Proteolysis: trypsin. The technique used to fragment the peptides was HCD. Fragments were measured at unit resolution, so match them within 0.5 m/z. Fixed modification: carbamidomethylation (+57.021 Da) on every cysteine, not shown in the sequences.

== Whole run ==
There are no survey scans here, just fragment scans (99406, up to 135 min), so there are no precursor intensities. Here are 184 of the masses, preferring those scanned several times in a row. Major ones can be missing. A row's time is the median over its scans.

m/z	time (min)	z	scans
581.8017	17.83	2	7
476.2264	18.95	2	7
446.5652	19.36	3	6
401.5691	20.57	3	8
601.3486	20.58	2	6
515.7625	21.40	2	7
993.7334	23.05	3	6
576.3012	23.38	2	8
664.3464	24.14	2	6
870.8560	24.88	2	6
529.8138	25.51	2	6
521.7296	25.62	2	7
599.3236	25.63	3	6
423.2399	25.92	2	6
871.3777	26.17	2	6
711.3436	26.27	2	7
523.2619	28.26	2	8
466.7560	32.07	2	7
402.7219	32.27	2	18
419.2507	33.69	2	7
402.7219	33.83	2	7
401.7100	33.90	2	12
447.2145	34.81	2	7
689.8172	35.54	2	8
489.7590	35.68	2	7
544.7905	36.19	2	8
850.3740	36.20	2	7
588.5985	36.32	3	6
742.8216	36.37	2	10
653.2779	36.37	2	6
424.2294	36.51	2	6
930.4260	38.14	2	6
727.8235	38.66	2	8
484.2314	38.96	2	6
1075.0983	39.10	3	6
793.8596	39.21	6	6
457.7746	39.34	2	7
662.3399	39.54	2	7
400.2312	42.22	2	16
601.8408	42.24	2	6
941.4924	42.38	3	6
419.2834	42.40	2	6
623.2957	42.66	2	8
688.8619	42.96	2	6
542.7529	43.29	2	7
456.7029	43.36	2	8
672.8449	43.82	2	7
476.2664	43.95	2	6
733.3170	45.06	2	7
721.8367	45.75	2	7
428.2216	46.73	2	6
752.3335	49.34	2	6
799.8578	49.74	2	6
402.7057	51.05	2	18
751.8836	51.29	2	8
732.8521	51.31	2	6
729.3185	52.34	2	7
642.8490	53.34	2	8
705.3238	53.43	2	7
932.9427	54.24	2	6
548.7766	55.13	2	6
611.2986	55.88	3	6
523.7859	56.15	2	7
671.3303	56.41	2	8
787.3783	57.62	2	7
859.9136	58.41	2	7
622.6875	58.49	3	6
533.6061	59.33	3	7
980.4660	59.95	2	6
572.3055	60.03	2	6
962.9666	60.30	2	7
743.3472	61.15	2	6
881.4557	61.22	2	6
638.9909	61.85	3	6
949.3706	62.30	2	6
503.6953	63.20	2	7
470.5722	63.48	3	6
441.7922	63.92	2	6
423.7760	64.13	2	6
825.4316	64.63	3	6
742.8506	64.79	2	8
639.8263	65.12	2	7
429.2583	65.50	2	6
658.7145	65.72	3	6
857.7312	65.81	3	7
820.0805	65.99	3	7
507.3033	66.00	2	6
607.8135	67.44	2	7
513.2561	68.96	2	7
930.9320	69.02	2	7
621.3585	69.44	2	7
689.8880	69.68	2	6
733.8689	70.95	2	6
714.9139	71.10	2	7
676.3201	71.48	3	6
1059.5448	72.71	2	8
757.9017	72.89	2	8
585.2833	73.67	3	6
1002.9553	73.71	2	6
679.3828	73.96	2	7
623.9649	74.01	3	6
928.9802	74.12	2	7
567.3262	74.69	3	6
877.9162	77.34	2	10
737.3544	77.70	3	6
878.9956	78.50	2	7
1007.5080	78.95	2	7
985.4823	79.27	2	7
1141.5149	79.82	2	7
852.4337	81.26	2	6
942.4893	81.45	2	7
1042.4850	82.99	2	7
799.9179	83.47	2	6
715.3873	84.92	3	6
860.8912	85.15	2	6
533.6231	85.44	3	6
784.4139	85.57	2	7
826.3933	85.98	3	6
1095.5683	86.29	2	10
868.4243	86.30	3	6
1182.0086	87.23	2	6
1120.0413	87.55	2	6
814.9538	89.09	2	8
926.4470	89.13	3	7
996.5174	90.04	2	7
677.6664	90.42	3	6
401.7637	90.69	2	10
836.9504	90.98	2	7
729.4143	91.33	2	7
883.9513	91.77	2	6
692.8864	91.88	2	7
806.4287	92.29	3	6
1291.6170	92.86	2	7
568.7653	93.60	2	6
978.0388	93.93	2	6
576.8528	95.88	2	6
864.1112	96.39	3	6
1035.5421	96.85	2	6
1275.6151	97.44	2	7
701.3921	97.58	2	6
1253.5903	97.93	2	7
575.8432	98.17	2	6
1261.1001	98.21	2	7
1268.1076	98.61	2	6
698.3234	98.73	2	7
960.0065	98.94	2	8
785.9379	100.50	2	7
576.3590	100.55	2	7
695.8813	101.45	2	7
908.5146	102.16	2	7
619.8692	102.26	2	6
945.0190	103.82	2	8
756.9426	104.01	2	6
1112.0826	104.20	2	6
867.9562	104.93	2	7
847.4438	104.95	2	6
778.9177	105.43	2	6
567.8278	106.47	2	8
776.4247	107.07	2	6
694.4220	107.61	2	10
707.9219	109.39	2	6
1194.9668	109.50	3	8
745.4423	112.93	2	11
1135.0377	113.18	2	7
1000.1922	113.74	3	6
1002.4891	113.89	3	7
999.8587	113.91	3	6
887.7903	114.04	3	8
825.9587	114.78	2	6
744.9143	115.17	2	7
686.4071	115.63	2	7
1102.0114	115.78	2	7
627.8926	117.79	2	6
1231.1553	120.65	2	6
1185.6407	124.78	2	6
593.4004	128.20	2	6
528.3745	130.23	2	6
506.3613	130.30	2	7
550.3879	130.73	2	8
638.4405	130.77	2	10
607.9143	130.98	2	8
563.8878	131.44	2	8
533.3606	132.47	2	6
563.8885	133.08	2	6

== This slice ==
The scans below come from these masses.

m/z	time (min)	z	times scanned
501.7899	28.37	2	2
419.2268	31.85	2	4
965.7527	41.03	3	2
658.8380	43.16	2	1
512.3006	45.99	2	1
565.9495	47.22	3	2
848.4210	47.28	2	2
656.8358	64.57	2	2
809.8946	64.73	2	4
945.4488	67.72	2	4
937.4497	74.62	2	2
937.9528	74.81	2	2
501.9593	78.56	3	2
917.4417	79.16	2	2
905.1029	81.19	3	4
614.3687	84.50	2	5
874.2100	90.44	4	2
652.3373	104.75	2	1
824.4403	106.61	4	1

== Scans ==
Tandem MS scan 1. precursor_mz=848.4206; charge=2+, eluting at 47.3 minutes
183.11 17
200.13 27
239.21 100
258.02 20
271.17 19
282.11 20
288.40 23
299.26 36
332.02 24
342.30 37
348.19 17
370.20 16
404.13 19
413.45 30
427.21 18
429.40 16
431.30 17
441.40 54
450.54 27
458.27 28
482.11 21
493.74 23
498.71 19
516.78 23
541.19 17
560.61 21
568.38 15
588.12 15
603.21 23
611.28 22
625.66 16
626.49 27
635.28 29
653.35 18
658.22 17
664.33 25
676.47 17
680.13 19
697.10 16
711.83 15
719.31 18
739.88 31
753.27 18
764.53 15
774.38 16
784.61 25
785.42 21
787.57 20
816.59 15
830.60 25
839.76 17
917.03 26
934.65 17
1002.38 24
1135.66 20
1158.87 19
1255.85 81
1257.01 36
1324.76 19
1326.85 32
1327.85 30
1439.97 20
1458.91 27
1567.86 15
Potential peptides:
* VAQAAPSHFNSQPWR: 99%
Peak identities: 1255.85 -> y10, 441.40 -> b5, 342.30 -> a4, 299.26 -> b3, 1257.01 -> y10 isotope, 1326.85 -> y11, 1327.85 -> y11 isotope, 413.45 -> a5, 458.27 -> y3, 282.11 -> b3-NH3, 787.57 -> y6, 271.17 -> a3, 1158.87 -> y9, 839.76 -> parent-H2O^2, 934.65 -> y7, 370.20 -> b4, 568.38 -> y4-H2O

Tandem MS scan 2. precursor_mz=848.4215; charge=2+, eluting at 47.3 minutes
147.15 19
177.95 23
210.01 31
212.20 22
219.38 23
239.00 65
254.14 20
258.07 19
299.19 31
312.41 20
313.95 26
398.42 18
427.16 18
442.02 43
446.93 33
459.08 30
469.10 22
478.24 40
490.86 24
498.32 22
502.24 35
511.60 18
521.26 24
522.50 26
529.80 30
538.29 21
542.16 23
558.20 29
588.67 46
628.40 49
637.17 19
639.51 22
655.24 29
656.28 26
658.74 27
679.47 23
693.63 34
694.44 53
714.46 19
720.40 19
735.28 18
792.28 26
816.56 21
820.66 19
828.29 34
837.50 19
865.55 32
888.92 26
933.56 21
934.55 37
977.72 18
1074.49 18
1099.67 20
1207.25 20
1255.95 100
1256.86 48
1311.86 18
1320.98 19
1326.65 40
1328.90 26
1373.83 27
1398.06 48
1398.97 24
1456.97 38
Same precursor as scan 1 and at about the same time. Recurring here: scan 1's b3, y7, y10 and y11.
Potential peptides:
* VAQAAPSHFNSQPWR: 90%
Peak identities: 1255.95 -> y10, 628.40 -> y10^2, 1256.86 -> y10 isotope, 1398.06 -> y12, 1326.65 -> y11, 934.55 -> y7, 299.19 -> b3, 521.26 -> b6-NH3, 1398.97 -> y12 isotope, 538.29 -> b6

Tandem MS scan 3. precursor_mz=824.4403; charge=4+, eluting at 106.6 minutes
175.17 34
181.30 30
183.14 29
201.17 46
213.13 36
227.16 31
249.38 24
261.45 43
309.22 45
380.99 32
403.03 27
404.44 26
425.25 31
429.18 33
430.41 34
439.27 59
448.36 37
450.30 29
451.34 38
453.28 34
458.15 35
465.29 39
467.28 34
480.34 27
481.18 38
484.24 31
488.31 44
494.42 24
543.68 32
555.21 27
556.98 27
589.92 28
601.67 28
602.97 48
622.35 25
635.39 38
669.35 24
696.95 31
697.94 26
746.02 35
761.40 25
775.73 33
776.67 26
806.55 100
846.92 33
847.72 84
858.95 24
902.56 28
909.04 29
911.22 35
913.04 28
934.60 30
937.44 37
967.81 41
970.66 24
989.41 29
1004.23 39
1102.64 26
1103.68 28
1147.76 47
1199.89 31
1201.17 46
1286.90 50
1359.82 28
Potential peptides: no peptide assigned

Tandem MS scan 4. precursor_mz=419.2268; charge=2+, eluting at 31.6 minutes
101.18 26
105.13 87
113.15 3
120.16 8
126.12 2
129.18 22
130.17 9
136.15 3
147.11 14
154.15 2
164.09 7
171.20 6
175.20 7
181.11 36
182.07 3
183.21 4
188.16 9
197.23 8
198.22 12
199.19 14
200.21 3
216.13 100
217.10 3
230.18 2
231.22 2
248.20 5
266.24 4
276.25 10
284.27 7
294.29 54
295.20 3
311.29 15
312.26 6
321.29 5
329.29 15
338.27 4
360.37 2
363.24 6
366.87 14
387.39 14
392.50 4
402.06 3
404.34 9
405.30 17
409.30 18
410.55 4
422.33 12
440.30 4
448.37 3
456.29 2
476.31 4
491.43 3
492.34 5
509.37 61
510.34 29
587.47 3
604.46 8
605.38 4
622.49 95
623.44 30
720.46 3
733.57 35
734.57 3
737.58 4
Potential peptides:
* SQLSQFK: 99%
Peak identities: 216.13 -> b2, 622.49 -> y5, 509.37 -> y4, 294.29 -> y2, 623.44 -> y5 isotope, 129.18 -> y1-H2O, 405.30 -> y3-NH3, 311.29 -> b3-H2O, 329.29 -> b3, 199.19 -> b2-NH3, 366.87 -> y6-H2O^2, 147.11 -> y1, 198.22 -> b2-H2O, 422.33 -> y3, 276.25 -> y2-H2O, 188.16 -> a2, 404.34 -> y3-H2O, 604.46 -> y5-H2O, 120.16 -> imm. F, 492.34 -> y4-NH3, 491.43 -> y4-H2O

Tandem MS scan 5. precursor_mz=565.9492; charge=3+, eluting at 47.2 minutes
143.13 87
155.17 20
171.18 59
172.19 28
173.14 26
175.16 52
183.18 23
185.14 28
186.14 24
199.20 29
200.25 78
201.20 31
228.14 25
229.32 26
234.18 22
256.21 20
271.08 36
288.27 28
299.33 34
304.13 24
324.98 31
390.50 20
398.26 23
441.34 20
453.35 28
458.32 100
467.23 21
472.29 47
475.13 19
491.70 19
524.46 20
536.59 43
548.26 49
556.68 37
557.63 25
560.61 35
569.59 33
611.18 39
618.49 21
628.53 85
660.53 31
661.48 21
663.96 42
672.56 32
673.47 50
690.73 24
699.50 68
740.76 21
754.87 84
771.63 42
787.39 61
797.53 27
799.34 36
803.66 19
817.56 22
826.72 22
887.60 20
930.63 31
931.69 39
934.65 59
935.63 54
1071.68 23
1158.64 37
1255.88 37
Same neutral mass as scan 1, in a different charge state and at about the same time. Shared peaks include scan 1's b3, b5, y3, y6, y7 and y9.
Potential peptides:
* VAQAAPSHFNSQPWR: 99%
Peak identities: 458.32 -> y3, 143.13 -> a2, 628.53 -> y10^2, 699.50 -> y12^2, 787.39 -> y6, 934.65 -> y7, 171.18 -> b2, 175.16 -> y1, 673.47 -> y5, 536.59 -> y8^2, 663.96 -> y11^2, 1158.64 -> y9, 799.34 -> y14^2, 299.33 -> b3, 1071.68 -> y8, 441.34 -> b5

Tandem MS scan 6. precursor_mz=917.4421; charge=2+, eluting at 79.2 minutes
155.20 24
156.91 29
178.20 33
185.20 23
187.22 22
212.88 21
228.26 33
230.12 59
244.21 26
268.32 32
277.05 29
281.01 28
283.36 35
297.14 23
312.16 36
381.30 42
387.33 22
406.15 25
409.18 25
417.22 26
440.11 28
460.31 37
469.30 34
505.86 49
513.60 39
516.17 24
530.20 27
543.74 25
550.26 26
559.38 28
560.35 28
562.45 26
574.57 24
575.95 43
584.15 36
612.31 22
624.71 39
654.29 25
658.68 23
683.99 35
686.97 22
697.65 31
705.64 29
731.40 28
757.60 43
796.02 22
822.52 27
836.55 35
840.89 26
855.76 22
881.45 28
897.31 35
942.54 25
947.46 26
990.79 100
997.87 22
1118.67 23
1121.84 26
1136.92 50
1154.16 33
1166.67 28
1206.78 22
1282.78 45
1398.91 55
Potential peptides: no reliable match

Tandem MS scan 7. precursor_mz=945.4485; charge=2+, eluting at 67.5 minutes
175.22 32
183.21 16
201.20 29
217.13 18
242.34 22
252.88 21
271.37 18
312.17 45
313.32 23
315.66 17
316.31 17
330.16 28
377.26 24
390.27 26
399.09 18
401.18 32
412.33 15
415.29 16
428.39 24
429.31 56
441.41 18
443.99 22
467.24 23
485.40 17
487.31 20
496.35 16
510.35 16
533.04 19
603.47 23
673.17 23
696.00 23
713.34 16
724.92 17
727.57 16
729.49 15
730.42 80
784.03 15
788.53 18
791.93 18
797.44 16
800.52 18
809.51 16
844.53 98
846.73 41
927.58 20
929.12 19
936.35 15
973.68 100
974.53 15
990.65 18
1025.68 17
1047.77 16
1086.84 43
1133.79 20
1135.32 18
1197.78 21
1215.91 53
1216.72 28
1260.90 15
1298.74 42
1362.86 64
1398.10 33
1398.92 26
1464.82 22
Potential peptides:
* LSEVVM(ox)ELENPQQSDR: 99%
Peak identities: 973.68 -> y8, 844.53 -> y7, 730.42 -> y6, 1362.86 -> y11, 429.31 -> b4, 312.17 -> b3-H2O, 1086.84 -> y9, 175.22 -> y1, 201.20 -> b2, 330.16 -> b3, 377.26 -> y3, 487.31 -> y4-H2O or y8^2, 713.34 -> y6-NH3, 183.21 -> b2-H2O, 510.35 -> b5-H2O, 974.53 -> y8 isotope

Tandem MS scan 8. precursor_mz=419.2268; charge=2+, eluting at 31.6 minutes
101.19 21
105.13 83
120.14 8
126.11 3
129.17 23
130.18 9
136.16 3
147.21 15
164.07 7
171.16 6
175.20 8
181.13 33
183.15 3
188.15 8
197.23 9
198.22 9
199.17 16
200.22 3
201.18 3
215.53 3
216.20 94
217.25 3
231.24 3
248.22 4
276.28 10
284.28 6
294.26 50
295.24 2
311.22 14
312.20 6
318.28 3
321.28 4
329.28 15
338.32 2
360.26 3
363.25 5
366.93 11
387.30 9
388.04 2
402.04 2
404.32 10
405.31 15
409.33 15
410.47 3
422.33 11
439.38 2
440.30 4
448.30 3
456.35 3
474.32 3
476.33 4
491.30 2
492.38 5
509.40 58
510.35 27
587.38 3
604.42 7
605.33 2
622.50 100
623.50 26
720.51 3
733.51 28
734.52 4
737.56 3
The same precursor as scan 4 and at about the same time. Shared peaks include scan 4's b2, b3, y1, y2, y3, y4 and y5.
Potential peptides:
* SQLSQFK: 99%
Peak identities: 622.50 -> y5, 216.20 -> b2, 509.40 -> y4, 294.26 -> y2, 733.51 -> y6-NH3, 510.35 -> y4 isotope, 623.50 -> y5 isotope, 129.17 -> y1-H2O, 199.17 -> b2-NH3, 405.31 -> y3-NH3, 147.21 -> y1, 329.28 -> b3, 311.22 -> b3-H2O, 366.93 -> y6-H2O^2, 422.33 -> y3, 276.28 -> y2-H2O, 404.32 -> y3-H2O, 198.22 -> b2-H2O, 188.15 -> a2, 120.14 -> imm. F, 604.42 -> y5-H2O, 492.38 -> y4-NH3, 734.52 -> y6-NH3 isotope, 491.30 -> y4-H2O

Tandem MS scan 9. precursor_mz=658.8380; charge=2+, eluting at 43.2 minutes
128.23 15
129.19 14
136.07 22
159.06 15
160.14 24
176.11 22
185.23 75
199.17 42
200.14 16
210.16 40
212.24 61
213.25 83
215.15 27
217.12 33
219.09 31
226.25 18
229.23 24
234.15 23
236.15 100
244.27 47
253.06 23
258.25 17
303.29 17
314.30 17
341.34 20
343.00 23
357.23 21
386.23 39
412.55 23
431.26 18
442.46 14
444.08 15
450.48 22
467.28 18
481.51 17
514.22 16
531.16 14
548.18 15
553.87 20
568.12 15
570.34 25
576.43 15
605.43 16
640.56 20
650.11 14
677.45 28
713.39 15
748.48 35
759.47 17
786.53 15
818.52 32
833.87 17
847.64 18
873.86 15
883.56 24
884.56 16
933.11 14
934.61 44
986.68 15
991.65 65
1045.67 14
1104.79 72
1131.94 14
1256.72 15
Potential peptides:
* VLLGGEATGEAN(deam)GK: 50%
* something unlisted: 50%
Peak identities: 213.25 -> b2, 185.23 -> a2, 1104.79 -> y12, 991.65 -> y11, 934.61 -> y10, 748.48 -> y8, 677.45 -> y7, 412.55 -> a5, 640.56 -> b7, 576.43 -> y6, 650.11 -> parent-H2O^2

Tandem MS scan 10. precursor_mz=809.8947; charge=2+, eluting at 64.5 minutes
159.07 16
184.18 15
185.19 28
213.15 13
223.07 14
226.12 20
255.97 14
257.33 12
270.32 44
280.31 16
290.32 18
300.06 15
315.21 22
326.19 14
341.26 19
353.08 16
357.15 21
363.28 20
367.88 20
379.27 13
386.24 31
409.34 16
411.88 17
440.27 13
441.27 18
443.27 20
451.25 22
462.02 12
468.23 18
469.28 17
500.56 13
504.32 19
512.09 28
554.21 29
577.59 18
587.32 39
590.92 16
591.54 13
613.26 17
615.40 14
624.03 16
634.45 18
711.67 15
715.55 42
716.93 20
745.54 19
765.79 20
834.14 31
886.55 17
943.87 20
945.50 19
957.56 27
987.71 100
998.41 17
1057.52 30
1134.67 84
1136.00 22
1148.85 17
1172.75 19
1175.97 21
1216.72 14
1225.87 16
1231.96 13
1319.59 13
Potential peptides:
* GDVNVFTGNPSLQDR: 90%
Peak identities: 987.71 -> y9, 1134.67 -> y10, 715.55 -> y6, 386.24 -> b4, 468.23 -> b5-NH3, 290.32 -> y2, 886.55 -> y8 or b9-H2O, 1216.72 -> y11-NH3, 615.40 -> b6-NH3

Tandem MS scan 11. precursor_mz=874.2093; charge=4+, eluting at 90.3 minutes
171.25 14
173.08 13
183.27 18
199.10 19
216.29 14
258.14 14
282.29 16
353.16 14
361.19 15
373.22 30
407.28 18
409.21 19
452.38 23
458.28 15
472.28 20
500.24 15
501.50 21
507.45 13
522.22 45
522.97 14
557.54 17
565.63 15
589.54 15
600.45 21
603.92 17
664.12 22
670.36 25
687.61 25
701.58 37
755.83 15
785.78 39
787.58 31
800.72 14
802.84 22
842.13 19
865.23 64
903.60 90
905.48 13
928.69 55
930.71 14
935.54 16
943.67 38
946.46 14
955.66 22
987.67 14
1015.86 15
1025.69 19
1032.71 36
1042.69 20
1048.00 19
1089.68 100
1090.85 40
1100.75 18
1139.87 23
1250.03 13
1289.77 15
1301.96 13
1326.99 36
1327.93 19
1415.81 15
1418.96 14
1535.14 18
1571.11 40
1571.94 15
Potential peptides:
* VFNAAGQM(ox)THLSTPVPLPTTSPTSLNLTVQPTR at M+1: 90%
Peak identities: 928.69 -> y8, 1571.11 -> b15, 701.58 -> y6, 1326.99 -> y12, 373.22 -> y3, 664.12 -> y12^2, 600.45 -> y5, 501.50 -> y4, 1327.93 -> y12 isotope, 1571.94 -> b15 isotope, 361.19 -> b3

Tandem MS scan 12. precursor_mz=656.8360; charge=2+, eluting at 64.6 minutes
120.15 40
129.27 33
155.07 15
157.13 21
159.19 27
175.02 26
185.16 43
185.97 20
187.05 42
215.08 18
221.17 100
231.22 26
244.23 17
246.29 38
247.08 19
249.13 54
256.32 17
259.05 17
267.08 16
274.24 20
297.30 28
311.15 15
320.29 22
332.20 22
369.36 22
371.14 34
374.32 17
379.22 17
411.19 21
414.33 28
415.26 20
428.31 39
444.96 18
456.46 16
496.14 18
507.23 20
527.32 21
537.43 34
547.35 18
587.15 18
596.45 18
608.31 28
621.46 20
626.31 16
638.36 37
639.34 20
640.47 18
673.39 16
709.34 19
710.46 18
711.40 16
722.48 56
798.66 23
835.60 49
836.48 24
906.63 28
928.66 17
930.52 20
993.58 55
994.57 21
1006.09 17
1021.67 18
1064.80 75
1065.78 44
Potential peptides:
* TFASALNAYQAR: 99%
Peak identities: 221.17 -> a2, 1064.80 -> y10, 722.48 -> y6, 993.58 -> y9, 249.13 -> b2, 835.60 -> y7, 1065.78 -> y10 isotope, 120.15 -> imm. F, 246.29 -> y2, 537.43 -> y4, 906.63 -> y8, 608.31 -> y5, 231.22 -> b2-H2O, 836.48 -> y7 isotope, 320.29 -> b3, 157.13 -> y1-H2O, 994.57 -> y9 isotope, 379.22 -> a4, 374.32 -> y3

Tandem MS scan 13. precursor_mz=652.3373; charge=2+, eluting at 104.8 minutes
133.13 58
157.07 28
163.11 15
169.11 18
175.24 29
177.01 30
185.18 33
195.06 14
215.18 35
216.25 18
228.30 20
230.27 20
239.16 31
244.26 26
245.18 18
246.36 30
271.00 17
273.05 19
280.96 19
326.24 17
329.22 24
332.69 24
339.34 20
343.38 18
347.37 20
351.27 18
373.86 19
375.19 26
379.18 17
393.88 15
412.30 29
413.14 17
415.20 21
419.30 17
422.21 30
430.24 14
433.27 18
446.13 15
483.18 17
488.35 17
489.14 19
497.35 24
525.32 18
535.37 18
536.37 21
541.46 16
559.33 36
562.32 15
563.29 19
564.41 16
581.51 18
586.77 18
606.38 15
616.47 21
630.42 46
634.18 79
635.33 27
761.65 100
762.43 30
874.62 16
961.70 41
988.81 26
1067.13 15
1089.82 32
Potential peptides:
* DVQSLMAALAER: 99%
Peak identities: 761.65 -> y7, 630.42 -> y6, 961.70 -> y9, 559.33 -> y5, 215.18 -> b2, 1089.82 -> y10, 175.24 -> y1, 412.30 -> b4-H2O, 375.19 -> y3, 525.32 -> b5-H2O, 343.38 -> b3, 488.35 -> y4, 326.24 -> b3-NH3, 541.46 -> y5-H2O, 874.62 -> y8, 430.24 -> b4

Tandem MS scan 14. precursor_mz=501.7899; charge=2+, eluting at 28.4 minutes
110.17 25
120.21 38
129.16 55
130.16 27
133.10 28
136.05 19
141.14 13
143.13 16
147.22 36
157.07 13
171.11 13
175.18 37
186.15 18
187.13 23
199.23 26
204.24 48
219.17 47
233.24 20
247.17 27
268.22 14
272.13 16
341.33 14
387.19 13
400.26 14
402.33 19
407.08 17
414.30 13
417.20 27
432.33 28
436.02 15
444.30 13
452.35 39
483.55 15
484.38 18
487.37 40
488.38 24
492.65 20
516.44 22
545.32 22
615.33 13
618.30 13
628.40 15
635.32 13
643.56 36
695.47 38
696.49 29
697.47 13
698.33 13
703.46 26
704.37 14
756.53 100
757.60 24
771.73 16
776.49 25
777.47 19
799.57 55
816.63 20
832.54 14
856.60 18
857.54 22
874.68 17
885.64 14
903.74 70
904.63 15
Potential peptides:
* VFLRPGEGK: 99%
Peak identities: 756.53 -> y7, 903.74 -> y8, 799.57 -> b7, 129.16 -> y1-H2O, 204.24 -> y2, 219.17 -> a2, 487.37 -> y5, 452.35 -> y8^2, 120.21 -> imm. F, 147.22 -> y1, 643.56 -> y6, 247.17 -> b2, 757.60 -> y7 isotope, 516.44 -> b4, 856.60 -> b8, 904.63 -> y8 isotope, 885.64 -> y8-H2O

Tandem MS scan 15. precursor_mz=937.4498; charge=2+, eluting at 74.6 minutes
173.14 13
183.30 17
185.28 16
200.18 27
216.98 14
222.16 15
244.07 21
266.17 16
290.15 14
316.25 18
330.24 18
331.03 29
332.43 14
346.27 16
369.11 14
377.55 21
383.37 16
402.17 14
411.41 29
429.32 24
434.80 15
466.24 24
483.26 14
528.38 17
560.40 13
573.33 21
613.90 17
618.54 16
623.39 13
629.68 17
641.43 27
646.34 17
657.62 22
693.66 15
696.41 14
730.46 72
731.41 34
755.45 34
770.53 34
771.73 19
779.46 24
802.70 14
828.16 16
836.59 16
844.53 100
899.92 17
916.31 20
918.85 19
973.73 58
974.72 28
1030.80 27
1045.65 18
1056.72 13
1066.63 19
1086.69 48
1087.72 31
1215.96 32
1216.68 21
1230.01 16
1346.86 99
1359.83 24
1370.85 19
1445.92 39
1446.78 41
Against scan 7, the neutral mass is about 16.00 Da lighter. The peaks in common include scan 7's b3, b4, y3, y6, y7, y8 and y9. Moved by the same mass: scan 7's y11 to 1346.86.
Potential peptides:
* LSEVVMELENPQQSDR: 99%
Peak identities: 844.53 -> y7, 1346.86 -> y11, 730.46 -> y6, 973.73 -> y8, 1086.69 -> y9, 1446.78 -> y12 isotope, 1445.92 -> y12, 731.41 -> y6 isotope, 770.53 -> b7-H2O, 1215.96 -> y10, 1087.72 -> y9 isotope, 411.41 -> b4-H2O, 974.72 -> y8 isotope, 1030.80 -> b9, 641.43 -> b6-H2O, 429.32 -> b4, 377.55 -> y3, 771.73 -> b7-H2O isotope, 330.24 -> b3, 183.30 -> b2-H2O, 528.38 -> b5, 290.15 -> y2

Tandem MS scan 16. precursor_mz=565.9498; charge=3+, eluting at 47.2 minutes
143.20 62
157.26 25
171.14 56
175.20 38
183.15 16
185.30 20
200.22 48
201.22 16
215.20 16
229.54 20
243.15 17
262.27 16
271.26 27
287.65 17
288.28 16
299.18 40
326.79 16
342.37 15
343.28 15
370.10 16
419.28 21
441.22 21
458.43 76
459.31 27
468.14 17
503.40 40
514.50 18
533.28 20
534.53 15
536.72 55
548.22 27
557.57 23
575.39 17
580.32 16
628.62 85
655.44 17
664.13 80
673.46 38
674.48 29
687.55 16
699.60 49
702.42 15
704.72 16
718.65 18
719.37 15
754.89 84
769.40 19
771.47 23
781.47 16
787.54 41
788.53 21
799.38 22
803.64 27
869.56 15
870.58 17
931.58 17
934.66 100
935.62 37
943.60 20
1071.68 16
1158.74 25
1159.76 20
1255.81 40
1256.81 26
The same neutral mass as scan 2, at another charge and at about the same time. The peaks in common include scan 2's b3, y7, y10 and y10^2.
Potential peptides:
* VAQAAPSHFNSQPWR: 99%
Peak identities: 934.66 -> y7, 628.62 -> y10^2, 664.13 -> y11^2, 458.43 -> y3, 143.20 -> a2, 171.14 -> b2, 536.72 -> y8^2, 699.60 -> y12^2, 787.54 -> y6, 299.18 -> b3, 1255.81 -> y10, 175.20 -> y1, 673.46 -> y5, 935.62 -> y7 isotope, 459.31 -> y3 isotope, 271.26 -> a3, 1256.81 -> y10 isotope, 1158.74 -> y9, 157.26 -> y1-H2O, 799.38 -> y14^2, 788.53 -> y6 isotope, 441.22 -> b5 or y3-NH3, 1159.76 -> y9 isotope, 533.28 -> y14^3, 468.14 -> y7^2, 1071.68 -> y8, 343.28 -> y2-H2O, 342.37 -> a4

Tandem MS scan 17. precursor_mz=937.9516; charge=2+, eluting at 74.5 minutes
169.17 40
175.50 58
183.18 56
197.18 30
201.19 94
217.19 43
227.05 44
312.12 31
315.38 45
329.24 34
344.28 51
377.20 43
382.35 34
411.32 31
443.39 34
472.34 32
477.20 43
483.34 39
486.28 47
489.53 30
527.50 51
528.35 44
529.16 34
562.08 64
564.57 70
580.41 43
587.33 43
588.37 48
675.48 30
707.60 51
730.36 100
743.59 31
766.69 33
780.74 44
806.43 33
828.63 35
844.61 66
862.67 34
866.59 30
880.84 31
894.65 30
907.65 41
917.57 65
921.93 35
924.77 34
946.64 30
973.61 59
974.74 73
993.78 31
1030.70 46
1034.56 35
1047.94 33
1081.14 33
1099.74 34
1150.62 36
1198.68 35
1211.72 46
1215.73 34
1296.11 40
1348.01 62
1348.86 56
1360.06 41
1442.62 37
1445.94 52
Potential peptides:
* LSEVVMELENPQQSDR at M+1: 99%
Peak identities: 730.36 -> y6, 201.19 -> b2, 844.61 -> y7, 973.61 -> y8, 175.50 -> y1, 183.18 -> b2-H2O, 1445.94 -> y12, 1030.70 -> b9, 377.20 -> y3, 1215.73 -> y10, 411.32 -> b4-H2O

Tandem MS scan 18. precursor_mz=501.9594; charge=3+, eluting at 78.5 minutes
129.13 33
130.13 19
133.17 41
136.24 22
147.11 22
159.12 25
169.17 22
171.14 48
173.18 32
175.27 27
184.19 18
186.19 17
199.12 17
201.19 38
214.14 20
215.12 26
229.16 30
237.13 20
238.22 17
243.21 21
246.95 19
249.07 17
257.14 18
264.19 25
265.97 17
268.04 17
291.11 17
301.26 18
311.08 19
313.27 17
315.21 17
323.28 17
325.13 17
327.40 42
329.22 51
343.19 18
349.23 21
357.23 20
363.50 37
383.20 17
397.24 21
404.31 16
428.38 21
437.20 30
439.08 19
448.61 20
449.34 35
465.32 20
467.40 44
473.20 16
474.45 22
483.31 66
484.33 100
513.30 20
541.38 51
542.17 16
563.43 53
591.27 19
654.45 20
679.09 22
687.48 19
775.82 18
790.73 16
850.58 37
Potential peptides:
* KIDAIISSLSITDK: 85%
* something unlisted: 15%
Peak identities: 563.43 -> y5, 541.38 -> b5, 329.22 -> a3, 363.50 -> y3, 850.58 -> y8, 129.13 -> y1-H2O, 147.11 -> y1, 428.38 -> b4, 654.45 -> b6, 357.23 -> b3

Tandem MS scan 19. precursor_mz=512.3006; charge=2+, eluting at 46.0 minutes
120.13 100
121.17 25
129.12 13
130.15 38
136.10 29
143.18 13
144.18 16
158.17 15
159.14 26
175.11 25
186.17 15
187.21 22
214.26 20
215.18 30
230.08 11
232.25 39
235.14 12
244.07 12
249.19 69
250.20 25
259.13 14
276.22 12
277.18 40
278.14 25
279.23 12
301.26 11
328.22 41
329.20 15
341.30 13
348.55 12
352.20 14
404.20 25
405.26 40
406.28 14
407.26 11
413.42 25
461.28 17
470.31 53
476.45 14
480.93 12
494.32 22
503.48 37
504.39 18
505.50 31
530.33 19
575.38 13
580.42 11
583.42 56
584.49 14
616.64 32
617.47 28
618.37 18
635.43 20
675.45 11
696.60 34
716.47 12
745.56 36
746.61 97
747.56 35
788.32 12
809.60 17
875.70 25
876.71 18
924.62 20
Potential peptides:
* VDILIGTHR: 98%
Peak identities: 583.42 -> y5, 470.31 -> y4, 328.22 -> b3, 405.26 -> y7^2, 503.48 -> parent-H2O^2, 696.60 -> y6, 215.18 -> b2, 175.11 -> y1, 187.21 -> a2, 924.62 -> y8, 809.60 -> y7, 158.17 -> y1-NH3, 584.49 -> y5 isotope

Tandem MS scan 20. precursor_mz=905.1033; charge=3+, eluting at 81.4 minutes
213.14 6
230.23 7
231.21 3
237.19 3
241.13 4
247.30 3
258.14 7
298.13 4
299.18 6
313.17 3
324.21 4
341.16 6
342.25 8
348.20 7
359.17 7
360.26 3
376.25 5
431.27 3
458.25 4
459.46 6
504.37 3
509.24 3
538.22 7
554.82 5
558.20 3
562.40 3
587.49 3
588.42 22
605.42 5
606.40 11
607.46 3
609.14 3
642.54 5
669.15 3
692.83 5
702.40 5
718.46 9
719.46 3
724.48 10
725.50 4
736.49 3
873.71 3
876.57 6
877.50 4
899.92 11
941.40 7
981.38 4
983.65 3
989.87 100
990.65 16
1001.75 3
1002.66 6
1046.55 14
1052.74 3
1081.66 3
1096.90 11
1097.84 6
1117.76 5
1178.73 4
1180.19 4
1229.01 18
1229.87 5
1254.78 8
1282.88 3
Potential peptides:
* QETYTIPNSVEDVEIRDGEYVTR: 90%
Peak identities: 989.87 -> y17^2, 1229.01 -> y21^2, 606.40 -> b5-NH3, 1096.90 -> y19^2, 724.48 -> y6, 718.46 -> b6-H2O, 359.17 -> b3, 538.22 -> y4, 341.16 -> b3-H2O, 241.13 -> b2-NH3, 725.50 -> y6 isotope, 719.46 -> b6-H2O isotope, 607.46 -> b5-NH3 isotope, 736.49 -> b6

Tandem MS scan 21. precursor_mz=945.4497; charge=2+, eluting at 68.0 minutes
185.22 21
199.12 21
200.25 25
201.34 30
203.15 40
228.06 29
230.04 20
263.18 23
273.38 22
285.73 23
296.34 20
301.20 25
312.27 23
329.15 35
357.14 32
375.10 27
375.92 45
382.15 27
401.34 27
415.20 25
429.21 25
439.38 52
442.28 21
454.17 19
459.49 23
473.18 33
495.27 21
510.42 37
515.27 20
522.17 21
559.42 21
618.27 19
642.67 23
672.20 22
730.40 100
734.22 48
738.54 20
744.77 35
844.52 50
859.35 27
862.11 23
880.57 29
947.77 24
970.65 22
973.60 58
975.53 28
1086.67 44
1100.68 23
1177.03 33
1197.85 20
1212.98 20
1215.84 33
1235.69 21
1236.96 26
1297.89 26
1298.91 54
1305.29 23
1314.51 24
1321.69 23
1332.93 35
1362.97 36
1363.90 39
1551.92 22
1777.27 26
Same precursor as scan 7. Recurring here: scan 7's b2, b4, y6, y7, y8, y9 and y11.
Potential peptides:
* LSEVVM(ox)ELENPQQSDR: 99%
Peak identities: 730.40 -> y6, 973.60 -> y8, 844.52 -> y7, 1086.67 -> y9, 1363.90 -> y11 isotope, 510.42 -> b5-H2O, 1362.97 -> y11, 1215.84 -> y10, 201.34 -> b2, 401.34 -> a4, 429.21 -> b4, 312.27 -> b3-H2O, 273.38 -> y2-NH3

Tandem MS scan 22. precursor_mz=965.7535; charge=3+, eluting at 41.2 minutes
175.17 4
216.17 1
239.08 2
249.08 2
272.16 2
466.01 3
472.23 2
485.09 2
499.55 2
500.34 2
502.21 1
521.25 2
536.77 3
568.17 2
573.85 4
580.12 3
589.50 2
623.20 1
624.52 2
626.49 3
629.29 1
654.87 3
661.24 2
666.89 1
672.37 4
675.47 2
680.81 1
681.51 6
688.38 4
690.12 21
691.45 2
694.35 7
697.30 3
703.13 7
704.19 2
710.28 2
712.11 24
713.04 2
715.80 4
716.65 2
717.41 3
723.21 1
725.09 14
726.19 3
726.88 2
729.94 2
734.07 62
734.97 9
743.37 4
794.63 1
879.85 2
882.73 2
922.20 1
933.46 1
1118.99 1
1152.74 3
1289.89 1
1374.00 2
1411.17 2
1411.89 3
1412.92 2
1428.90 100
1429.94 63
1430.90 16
Potential peptides: no peptide assigned

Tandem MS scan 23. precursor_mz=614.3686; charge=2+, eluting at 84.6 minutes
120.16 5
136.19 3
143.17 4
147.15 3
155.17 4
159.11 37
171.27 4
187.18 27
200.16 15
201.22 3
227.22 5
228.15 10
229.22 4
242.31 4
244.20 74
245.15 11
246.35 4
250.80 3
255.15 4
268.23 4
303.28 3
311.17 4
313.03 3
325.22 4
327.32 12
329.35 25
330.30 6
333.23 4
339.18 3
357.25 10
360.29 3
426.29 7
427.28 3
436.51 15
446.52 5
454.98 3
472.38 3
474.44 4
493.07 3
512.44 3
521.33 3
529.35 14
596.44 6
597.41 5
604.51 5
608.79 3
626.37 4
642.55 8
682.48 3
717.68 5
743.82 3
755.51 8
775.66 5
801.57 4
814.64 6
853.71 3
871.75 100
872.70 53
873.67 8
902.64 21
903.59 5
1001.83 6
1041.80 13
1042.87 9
Potential peptides:
* SVGLPGLGTLSVK: 99%
Peak identities: 871.75 -> y9, 244.20 -> b3, 872.70 -> y9 isotope, 159.11 -> a2, 187.18 -> b2, 329.35 -> a4, 436.51 -> y9^2, 529.35 -> y5-H2O, 1041.80 -> y11, 357.25 -> b4, 228.15 -> y2-H2O, 1042.87 -> y11 isotope, 426.29 -> a5, 596.44 -> a7, 604.51 -> y6, 333.23 -> y3, 147.15 -> y1, 521.33 -> y11^2, 339.18 -> b4-H2O

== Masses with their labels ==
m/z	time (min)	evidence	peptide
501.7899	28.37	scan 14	VFLRPGEGK
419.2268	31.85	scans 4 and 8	SQLSQFK
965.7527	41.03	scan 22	no label
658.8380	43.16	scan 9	VLLGGEATGEAN(deam)GK (uncertain)
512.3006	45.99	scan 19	VDILIGTHR
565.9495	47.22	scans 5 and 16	VAQAAPSHFNSQPWR
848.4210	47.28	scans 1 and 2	VAQAAPSHFNSQPWR
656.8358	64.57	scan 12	TFASALNAYQAR
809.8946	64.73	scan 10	GDVNVFTGNPSLQDR
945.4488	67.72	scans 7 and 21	LSEVVM(ox)ELENPQQSDR
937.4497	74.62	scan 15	LSEVVMELENPQQSDR
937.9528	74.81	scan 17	LSEVVMELENPQQSDR at M+1
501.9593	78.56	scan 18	KIDAIISSLSITDK
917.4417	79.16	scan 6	no label
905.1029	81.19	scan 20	QETYTIPNSVEDVEIRDGEYVTR
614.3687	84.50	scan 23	SVGLPGLGTLSVK
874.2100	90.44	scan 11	VFNAAGQM(ox)THLSTPVPLPTTSPTSLNLTVQPTR at M+1
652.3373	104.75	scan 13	DVQSLMAALAER
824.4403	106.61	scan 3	no label